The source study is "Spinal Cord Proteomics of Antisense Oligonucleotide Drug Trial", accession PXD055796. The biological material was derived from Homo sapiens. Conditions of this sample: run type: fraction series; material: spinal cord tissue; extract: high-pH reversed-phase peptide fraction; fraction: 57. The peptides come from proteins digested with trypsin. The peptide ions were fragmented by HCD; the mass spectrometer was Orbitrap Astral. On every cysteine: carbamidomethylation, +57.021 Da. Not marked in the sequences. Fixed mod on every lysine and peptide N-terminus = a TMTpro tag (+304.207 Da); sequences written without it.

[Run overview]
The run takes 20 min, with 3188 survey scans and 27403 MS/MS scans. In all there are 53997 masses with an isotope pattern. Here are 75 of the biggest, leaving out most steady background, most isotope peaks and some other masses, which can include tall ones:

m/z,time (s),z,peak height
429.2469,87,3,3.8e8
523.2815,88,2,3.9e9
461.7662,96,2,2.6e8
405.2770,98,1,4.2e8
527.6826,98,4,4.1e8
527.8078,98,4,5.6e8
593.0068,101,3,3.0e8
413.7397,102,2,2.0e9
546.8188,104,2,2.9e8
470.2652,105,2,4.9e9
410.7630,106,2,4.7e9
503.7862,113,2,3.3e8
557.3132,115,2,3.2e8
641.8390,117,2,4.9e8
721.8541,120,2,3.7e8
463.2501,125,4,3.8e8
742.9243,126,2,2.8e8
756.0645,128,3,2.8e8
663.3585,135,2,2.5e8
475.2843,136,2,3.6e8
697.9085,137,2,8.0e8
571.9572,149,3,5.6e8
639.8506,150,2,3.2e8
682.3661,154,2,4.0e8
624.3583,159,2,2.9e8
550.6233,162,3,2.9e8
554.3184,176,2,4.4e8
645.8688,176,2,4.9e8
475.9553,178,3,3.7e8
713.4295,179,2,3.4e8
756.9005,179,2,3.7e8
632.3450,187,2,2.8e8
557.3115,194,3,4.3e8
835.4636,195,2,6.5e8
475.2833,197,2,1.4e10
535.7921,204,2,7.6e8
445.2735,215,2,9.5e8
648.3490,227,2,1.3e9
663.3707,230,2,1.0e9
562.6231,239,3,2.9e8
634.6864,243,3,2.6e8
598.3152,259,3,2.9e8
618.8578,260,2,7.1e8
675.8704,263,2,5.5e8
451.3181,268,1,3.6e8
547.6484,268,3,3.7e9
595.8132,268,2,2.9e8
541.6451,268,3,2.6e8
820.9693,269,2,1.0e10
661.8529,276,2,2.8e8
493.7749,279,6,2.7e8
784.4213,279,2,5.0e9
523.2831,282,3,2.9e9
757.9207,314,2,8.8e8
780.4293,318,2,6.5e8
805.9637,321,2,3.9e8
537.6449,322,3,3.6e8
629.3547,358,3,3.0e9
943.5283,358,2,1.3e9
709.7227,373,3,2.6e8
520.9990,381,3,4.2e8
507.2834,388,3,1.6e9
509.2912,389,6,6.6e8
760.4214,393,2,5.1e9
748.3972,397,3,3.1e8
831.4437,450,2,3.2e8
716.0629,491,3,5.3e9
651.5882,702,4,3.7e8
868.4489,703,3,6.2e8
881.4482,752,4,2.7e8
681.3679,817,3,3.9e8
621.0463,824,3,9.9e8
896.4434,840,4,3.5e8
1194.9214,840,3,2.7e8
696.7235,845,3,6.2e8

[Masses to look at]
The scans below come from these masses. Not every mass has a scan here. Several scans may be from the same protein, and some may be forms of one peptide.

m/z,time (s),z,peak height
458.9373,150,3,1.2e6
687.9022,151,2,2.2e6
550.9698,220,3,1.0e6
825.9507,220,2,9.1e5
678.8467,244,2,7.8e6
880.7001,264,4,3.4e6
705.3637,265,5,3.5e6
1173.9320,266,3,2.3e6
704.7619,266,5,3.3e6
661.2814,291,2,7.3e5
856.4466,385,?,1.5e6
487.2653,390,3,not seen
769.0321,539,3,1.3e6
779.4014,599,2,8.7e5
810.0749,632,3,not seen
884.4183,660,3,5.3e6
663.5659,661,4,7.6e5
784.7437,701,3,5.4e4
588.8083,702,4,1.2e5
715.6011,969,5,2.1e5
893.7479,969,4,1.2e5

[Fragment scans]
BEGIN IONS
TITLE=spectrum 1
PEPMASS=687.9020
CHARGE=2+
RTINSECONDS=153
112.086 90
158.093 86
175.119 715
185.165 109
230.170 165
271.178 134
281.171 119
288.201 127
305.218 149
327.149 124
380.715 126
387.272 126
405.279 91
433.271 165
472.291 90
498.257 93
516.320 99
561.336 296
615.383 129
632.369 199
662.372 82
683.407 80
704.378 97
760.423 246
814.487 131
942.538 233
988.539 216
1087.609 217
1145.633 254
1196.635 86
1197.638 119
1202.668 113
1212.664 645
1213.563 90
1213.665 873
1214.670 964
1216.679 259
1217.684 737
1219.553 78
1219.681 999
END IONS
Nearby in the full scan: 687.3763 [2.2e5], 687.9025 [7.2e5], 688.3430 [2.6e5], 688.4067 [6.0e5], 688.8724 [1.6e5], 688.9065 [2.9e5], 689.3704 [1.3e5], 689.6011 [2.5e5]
Ranked matches:
  QQAQVEVIR (99%)
Source protein: Intermembrane lipid transfer protein VPS13C (VPS13C, Q709C8)
Explained peaks: {"175.119": "y1", "288.201": "y2", "387.272": "y3", "516.320": "y4", "615.383": "y5", "814.487": "y7", "942.538": "y8", "433.271": "b1", "561.336": "b2", "632.369": "b3", "760.423": "b4", "988.539": "b6", "1087.609": "b7", "158.093": "y1-NH3", "271.178": "y2-NH3", "405.279": "a1", "112.086": "imm R-NH3"}

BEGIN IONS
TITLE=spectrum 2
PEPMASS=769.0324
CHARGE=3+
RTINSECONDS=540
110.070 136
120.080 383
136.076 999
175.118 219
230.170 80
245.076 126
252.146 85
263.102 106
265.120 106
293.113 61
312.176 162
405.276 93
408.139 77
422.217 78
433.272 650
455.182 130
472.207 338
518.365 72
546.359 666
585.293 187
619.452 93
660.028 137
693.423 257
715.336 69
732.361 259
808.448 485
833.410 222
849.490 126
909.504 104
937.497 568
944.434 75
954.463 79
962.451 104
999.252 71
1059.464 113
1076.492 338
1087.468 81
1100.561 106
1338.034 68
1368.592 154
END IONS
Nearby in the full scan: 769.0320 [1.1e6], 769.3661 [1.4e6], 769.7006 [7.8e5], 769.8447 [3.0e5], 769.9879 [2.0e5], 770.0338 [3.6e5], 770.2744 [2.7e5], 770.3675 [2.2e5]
Ranked matches:
  QIFDEYENETFLCHR (99%)
Source protein: MOB-like protein phocein (MOB4, Q9Y3A3)
Explained peaks: {"175.118": "y1", "312.176": "y2", "472.207": "y3", "585.293": "y4", "732.361": "y5", "833.410": "y6", "962.451": "y7", "1076.492": "y8", "1368.592": "y10", "433.272": "b1", "546.359": "b2", "693.423": "b3", "808.448": "b4", "937.497": "b5", "1100.561": "b6", "455.182": "y3-NH3", "715.336": "y5-NH3", "944.434": "y7-H2O", "1059.464": "y8-NH3", "405.276": "a1", "518.365": "a2", "909.504": "a5", "245.076": "int DE", "263.102": "int FD", "265.120": "int EY-CO", "293.113": "int EY", "408.139": "int DEY", "110.070": "imm H", "120.080": "imm F", "136.076": "imm Y"}

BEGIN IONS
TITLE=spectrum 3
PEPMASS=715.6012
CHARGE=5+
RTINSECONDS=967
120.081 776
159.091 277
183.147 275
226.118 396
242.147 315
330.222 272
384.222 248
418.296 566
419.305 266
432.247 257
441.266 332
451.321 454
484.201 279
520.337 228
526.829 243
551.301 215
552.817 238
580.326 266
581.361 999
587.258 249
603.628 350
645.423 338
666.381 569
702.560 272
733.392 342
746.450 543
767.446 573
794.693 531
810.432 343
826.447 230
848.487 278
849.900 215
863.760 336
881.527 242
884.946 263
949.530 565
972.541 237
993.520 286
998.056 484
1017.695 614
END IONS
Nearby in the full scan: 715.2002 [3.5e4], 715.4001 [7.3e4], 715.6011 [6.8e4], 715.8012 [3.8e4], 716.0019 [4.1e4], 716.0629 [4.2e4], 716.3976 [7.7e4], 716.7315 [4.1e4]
Ranked matches:
  LYWLQVDNQLPGAMFPVVFHPVAPPK picked at isotope +2 (90%)
Source protein: Intermembrane lipid transfer protein VPS13C (VPS13C, Q709C8)
Explained peaks: {"451.321": "y1", "645.423": "y3", "746.450": "y11++", "949.530": "y15++", "998.056": "y16++", "418.296": "b1", "581.361": "b2", "767.446": "b3", "226.118": "int PGA", "580.326": "int PVVFH", "120.081": "imm F", "159.091": "imm W"}

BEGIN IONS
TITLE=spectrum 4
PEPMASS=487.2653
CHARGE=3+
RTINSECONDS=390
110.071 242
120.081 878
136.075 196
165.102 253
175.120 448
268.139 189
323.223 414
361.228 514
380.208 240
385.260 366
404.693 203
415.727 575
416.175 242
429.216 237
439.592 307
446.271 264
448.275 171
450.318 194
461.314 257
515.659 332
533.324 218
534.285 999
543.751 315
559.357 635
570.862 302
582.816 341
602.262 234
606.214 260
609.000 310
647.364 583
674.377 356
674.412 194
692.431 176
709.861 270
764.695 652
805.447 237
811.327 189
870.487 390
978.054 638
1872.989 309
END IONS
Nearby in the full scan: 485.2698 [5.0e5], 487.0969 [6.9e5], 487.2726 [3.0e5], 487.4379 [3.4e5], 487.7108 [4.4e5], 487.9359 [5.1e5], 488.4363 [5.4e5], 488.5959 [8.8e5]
Ranked matches: unidentified

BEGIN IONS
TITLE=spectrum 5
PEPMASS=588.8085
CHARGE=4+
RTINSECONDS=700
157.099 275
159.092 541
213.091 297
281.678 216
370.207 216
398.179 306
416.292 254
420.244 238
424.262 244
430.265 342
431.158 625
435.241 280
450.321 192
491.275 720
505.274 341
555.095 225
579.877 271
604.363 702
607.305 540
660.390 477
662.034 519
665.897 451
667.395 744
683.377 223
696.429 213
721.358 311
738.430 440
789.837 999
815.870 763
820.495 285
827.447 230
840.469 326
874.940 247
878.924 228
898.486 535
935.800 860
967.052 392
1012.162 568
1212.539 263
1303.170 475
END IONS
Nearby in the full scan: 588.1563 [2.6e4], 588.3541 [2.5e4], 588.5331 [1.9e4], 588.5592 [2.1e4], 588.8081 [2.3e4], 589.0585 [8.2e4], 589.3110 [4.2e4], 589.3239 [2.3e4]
Ranked matches:
  DALPSPGEWEDLASEK (90%)
Source protein: Isoform 2 of Nuclear receptor coactivator 7 (NCOA7, Q8NI08-2)
Explained peaks: {"667.395": "y3", "738.430": "y4", "874.940": "y13++", "420.244": "b1", "491.275": "b2", "604.363": "b3", "281.678": "y2-H2O++", "431.158": "int WED", "159.092": "imm W"}

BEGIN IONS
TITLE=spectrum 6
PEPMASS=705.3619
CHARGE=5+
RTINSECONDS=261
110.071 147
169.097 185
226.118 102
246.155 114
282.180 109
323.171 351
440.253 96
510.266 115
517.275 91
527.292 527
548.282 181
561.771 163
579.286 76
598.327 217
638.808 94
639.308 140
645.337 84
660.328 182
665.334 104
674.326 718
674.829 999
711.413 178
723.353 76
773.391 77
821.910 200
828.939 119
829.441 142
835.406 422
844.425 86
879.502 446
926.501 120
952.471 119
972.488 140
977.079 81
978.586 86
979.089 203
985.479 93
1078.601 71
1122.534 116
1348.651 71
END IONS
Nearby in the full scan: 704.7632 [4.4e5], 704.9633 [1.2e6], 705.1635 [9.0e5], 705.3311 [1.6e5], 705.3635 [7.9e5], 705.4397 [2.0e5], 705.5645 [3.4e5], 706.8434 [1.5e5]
Ranked matches:
  YSEATEHPGAPPQPPPPQQQ(deam)AQPALAPPSAR picked at isotope +2 (25%)
  YSEATEHPGAPPQPPPPQ(deam)QQAQPALAPPSAR picked at isotope +2 (25%)
  YSEATEHPGAPPQPPPPQQ(deam)QAQPALAPPSAR picked at isotope +2 (25%)
  YSEATEHPGAPPQPPPPQQQAQPALAPPSAR picked at isotope +3 (10%)
A deamidated peptide is hard to tell from a heavier isotope of the unmodified one.
Source protein: Microtubule-associated protein 6 (MAP6, Q96JE9)
Explained peaks under the best match: {"246.155": "y2", "527.292": "y5", "598.327": "y6", "711.413": "y7", "879.502": "y9", "440.253": "y9++", "1078.601": "y11", "829.441": "y16++", "985.479": "b6", "1122.534": "b7", "561.771": "b7++", "638.808": "b9++", "674.326": "b10++", "835.406": "b13++", "510.266": "y5-NH3", "169.097": "int AP", "226.118": "int PQ", "282.180": "int PAL", "323.171": "int PPQ", "517.275": "int PPQPP", "548.282": "int PPPQQ", "645.337": "int PPPPQQ", "110.071": "imm H", "639.308": "b9++ isotope", "674.829": "b10++ isotope"}

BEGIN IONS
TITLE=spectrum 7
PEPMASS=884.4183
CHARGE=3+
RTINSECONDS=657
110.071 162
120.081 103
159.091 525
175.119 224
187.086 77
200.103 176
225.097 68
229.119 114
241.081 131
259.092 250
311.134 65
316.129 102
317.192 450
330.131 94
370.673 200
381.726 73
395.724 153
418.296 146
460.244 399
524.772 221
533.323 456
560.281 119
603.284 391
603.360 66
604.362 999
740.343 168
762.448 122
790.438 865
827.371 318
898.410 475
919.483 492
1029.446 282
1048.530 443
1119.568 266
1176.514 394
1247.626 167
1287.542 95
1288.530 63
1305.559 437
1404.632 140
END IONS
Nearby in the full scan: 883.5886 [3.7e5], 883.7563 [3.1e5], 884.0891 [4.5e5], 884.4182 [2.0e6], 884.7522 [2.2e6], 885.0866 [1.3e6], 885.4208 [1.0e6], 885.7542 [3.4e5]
Ranked matches:
  LDAWEEAQVEFMASHGNDAAR (99%)
Source protein: Arf-GAP with dual PH domain-containing protein 1 (ADAP1, O75689)
Explained peaks: {"175.119": "y1", "317.192": "y3", "603.284": "y6", "740.343": "y7", "370.673": "y7++", "827.371": "y8", "898.410": "y9", "1029.446": "y10", "1176.514": "y11", "1305.559": "y12", "1404.632": "y13", "418.296": "b1", "533.323": "b2", "604.362": "b3", "790.438": "b4", "919.483": "b5", "1048.530": "b6", "1119.568": "b7", "1247.626": "b8", "1287.542": "y12-H2O", "1288.530": "y12-NH3", "762.448": "a4", "200.103": "int AQ", "225.097": "int SH", "229.119": "int VE", "241.081": "int EE-H2O", "259.092": "int EE", "316.129": "int WE", "330.131": "int EEA", "110.071": "imm H", "120.081": "imm F", "159.091": "imm W"}

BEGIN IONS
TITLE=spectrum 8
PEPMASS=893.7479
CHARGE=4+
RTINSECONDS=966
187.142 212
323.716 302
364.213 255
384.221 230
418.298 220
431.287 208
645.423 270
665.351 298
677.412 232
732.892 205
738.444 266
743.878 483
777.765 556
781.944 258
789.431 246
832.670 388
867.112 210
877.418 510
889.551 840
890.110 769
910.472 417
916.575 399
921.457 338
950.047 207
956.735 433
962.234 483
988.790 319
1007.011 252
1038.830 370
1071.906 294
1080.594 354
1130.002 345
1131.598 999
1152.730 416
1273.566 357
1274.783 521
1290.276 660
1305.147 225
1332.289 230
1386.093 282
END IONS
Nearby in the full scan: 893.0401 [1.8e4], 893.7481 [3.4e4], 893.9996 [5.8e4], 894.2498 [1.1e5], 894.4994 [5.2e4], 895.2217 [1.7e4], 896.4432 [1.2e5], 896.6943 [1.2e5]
Ranked matches:
  LYWLQVDNQLPGAMFPVVFHPVAPPK (50%)
Source protein: Intermembrane lipid transfer protein VPS13C (VPS13C, Q709C8), if the peptide is right
Explained peaks: {"645.423": "y3", "789.431": "y25++++", "418.298": "b1"}

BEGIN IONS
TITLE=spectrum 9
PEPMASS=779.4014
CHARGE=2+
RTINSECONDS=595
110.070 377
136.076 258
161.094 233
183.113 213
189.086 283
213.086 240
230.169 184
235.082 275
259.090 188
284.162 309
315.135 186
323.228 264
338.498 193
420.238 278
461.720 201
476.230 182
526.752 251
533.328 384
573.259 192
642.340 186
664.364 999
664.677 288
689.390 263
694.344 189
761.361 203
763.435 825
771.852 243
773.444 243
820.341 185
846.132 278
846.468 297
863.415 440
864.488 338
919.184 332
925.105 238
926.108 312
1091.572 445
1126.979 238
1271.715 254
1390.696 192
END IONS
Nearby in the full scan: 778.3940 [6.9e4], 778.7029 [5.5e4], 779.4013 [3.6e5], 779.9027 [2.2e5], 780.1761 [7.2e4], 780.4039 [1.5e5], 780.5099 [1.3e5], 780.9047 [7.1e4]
Ranked matches:
  DLMVTASSETSI (65%)
Source protein: Tenascin-R (TNR, Q92752), if the peptide is right
Explained peaks: {"420.238": "b1", "533.328": "b2", "664.364": "b3", "763.435": "b4", "864.488": "b5", "846.468": "b5-H2O", "1091.572": "b8-H2O"}

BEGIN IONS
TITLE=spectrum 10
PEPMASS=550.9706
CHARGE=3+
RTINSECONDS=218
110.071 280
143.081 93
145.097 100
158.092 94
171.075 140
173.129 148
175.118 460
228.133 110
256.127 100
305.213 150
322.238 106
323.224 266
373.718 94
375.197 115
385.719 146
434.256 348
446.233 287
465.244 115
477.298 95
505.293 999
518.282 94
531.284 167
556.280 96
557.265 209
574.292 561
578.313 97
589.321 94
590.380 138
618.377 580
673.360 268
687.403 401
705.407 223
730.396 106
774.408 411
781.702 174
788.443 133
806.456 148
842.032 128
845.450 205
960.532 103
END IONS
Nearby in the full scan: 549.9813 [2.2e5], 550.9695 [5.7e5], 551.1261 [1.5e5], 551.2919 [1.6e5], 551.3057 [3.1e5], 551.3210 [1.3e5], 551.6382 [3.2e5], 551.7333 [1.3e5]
Ranked matches:
  EALSTATVQAAER (99%)
Source protein: Intermembrane lipid transfer protein VPS13C (VPS13C, Q709C8)
Explained peaks: {"175.118": "y1", "375.197": "y3", "446.233": "y4", "574.292": "y5", "673.360": "y6", "774.408": "y7", "845.450": "y8", "434.256": "b1", "505.293": "b2", "618.377": "b3", "705.407": "b4", "806.456": "b5", "158.092": "y1-NH3", "556.280": "y5-H2O", "557.265": "y5-NH3", "687.403": "b4-H2O", "788.443": "b5-H2O", "960.532": "b7-H2O", "477.298": "a2", "590.380": "a3", "143.081": "int AA", "228.133": "int VQ", "305.213": "intact tag"}

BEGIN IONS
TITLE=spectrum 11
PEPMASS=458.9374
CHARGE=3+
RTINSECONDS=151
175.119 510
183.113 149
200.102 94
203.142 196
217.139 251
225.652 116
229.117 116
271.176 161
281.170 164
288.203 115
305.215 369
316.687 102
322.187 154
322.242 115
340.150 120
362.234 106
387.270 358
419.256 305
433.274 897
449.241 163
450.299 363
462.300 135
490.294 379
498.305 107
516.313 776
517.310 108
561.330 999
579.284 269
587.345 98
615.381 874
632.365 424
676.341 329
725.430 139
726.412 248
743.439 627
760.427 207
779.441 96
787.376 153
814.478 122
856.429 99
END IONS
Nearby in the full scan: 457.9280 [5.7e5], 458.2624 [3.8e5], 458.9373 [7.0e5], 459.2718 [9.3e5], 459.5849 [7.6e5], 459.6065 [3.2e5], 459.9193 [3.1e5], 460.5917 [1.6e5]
Same neutral mass as scan 1, in a different charge state and at about the same time. Recurring here: that scan's b3, b4, y1, y2, y3, y4, y5 and y7.
Ranked matches:
  QQAQVEVIR (99%)
Source protein: Intermembrane lipid transfer protein VPS13C (VPS13C, Q709C8)
Explained peaks: {"175.119": "y1", "288.203": "y2", "387.270": "y3", "516.313": "y4", "615.381": "y5", "743.439": "y6", "814.478": "y7", "433.274": "b1", "561.330": "b2", "632.365": "b3", "760.427": "b4", "271.176": "y2-NH3", "498.305": "y4-H2O", "725.430": "y6-H2O", "726.412": "y6-NH3", "200.102": "int QA", "229.117": "int VE", "305.215": "intact tag"}

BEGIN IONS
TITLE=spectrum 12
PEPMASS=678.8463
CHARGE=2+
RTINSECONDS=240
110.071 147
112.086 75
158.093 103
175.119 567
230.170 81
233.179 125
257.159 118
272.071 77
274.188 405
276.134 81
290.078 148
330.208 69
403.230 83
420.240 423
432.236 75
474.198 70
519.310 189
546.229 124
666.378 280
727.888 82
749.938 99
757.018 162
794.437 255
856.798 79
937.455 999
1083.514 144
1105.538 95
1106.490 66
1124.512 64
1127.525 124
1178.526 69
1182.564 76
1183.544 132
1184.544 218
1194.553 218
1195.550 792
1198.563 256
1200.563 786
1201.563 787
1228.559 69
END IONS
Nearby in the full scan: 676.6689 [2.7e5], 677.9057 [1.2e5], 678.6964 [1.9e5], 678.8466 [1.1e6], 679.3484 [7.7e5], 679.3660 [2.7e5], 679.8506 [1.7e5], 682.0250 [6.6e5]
Ranked matches:
  DVFQCEVR (99%)
Source protein: Glia-derived nexin (SERPINE2, P07093)
Explained peaks: {"175.119": "y1", "274.188": "y2", "403.230": "y3", "937.455": "y7", "420.240": "b1", "519.310": "b2", "666.378": "b3", "794.437": "b4", "1083.514": "b6", "158.093": "y1-NH3", "257.159": "y2-NH3", "546.229": "y4-NH3", "272.071": "int CE-H2O", "276.134": "int FQ", "290.078": "int CE", "112.086": "imm R-NH3"}

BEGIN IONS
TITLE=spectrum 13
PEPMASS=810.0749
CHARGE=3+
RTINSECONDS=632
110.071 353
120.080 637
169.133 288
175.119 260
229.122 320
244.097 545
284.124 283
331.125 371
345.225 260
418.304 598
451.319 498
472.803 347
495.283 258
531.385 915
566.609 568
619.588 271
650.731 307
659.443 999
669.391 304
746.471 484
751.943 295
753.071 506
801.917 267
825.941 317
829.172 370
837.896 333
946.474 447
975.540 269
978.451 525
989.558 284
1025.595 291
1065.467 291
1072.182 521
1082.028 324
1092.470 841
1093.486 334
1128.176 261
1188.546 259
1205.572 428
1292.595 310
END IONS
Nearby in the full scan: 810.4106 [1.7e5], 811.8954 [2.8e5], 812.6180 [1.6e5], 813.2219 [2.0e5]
Ranked matches:
  ILQSQDFSLDSSAEEEGLR (99%)
Source protein: EEIG family member 2 (EEIG2, Q5T8I3)
Explained peaks: {"175.119": "y1", "345.225": "y3", "1092.470": "y10", "1205.572": "y11", "1292.595": "y12", "418.304": "b1", "531.385": "b2", "659.443": "b3", "746.471": "b4", "989.558": "b6", "229.122": "y4-NH3++", "1188.546": "y11-NH3", "331.125": "int SQD", "120.080": "imm F"}

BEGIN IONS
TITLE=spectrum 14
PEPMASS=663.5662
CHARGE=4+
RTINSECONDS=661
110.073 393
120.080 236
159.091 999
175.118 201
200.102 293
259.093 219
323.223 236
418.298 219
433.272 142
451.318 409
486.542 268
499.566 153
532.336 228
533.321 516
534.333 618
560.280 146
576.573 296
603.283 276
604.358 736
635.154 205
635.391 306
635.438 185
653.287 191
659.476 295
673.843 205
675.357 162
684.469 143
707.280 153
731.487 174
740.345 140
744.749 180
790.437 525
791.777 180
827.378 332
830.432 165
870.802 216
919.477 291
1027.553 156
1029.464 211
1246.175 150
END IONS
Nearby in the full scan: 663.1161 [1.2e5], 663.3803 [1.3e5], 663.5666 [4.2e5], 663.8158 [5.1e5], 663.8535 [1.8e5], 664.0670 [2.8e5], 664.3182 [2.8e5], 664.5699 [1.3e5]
Same neutral mass as scan 7, in a different charge state and at about the same time. Shared peaks include that scan's b3, b4, b5, y1, y6, y7, y8 and y10.
Ranked matches:
  LDAWEEAQVEFMASHGNDAAR (99%)
Source protein: Arf-GAP with dual PH domain-containing protein 1 (ADAP1, O75689)
Explained peaks: {"175.118": "y1", "603.283": "y6", "740.345": "y7", "827.378": "y8", "1029.464": "y10", "653.287": "y12++", "418.298": "b1", "533.321": "b2", "604.358": "b3", "790.437": "b4", "919.477": "b5", "200.102": "int AQ", "259.093": "int EE", "110.073": "imm H", "120.080": "imm F", "159.091": "imm W"}

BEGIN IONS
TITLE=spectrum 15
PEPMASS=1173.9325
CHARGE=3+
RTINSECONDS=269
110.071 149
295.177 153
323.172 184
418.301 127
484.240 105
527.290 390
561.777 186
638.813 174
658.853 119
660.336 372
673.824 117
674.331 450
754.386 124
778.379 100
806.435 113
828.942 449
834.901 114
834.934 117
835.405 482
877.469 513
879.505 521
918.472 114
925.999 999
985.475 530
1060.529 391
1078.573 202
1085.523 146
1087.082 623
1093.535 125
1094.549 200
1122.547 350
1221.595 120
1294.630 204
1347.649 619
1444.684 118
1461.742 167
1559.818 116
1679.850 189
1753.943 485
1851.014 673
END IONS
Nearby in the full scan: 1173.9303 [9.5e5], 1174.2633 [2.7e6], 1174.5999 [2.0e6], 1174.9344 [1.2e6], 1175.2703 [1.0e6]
Ranked matches:
  YSEATEHPGAPPQPPPPQQQAQPALAPPSAR (90%)
Source protein: Microtubule-associated protein 6 (MAP6, Q96JE9)
Explained peaks: {"527.290": "y5", "879.505": "y9", "1559.818": "y15", "828.942": "y16++", "1753.943": "y17", "877.469": "y17++", "1851.014": "y18", "925.999": "y18++", "1087.082": "y21++", "985.475": "b6", "1122.547": "b7", "561.777": "b7++", "638.813": "b9++", "1347.649": "b10", "674.331": "b10++", "1444.684": "b11", "835.405": "b13++", "1093.535": "b18++", "1221.595": "b20++", "1461.742": "b25++", "658.853": "y13-H2O++", "1078.573": "y21-NH3++", "1094.549": "a7", "323.172": "int PPQ", "110.071": "imm H"}

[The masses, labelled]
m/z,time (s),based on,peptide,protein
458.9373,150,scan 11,QQAQVEVIR,VPS13C
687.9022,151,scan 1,QQAQVEVIR,VPS13C
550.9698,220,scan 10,EALSTATVQAAER,VPS13C
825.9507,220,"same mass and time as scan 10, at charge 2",EALSTATVQAAER,VPS13C
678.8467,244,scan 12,DVFQCEVR,SERPINE2
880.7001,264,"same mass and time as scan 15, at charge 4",YSEATEHPGAPPQPPPPQQQAQPALAPPSAR,MAP6
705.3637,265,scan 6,YSEATEHPGAPPQPPPPQQQ(deam)AQPALAPPSAR picked at isotope +2 (uncertain),MAP6
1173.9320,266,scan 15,YSEATEHPGAPPQPPPPQQQAQPALAPPSAR,MAP6
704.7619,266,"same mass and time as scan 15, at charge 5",YSEATEHPGAPPQPPPPQQQAQPALAPPSAR,MAP6
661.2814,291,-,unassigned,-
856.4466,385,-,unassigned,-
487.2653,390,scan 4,unassigned,-
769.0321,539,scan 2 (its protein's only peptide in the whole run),QIFDEYENETFLCHR,MOB4 (rests on one peptide)
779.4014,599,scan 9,DLMVTASSETSI (uncertain),"TNR, if the peptide is right"
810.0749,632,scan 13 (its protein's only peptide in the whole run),ILQSQDFSLDSSAEEEGLR,EEIG2 (rests on one peptide)
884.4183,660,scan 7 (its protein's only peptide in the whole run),LDAWEEAQVEFMASHGNDAAR,ADAP1 (rests on one peptide)
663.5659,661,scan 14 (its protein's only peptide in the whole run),LDAWEEAQVEFMASHGNDAAR,ADAP1 (rests on one peptide)
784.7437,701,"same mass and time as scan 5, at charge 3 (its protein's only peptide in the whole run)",DALPSPGEWEDLASEK,NCOA7 (rests on one peptide)
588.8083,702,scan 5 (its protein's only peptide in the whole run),DALPSPGEWEDLASEK,NCOA7 (rests on one peptide)
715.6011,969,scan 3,LYWLQVDNQLPGAMFPVVFHPVAPPK picked at isotope +2,VPS13C
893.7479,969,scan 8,LYWLQVDNQLPGAMFPVVFHPVAPPK (uncertain),"VPS13C, if the peptide is right"

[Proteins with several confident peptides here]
- Scans 1, 3, 10 and 11: 3 peptides of Intermembrane lipid transfer protein VPS13C (VPS13C, Q709C8). These scans cover residues 446-454, 1727-1739 and 3204-3229 of its 3753 residues. Scan 8 may belong here too.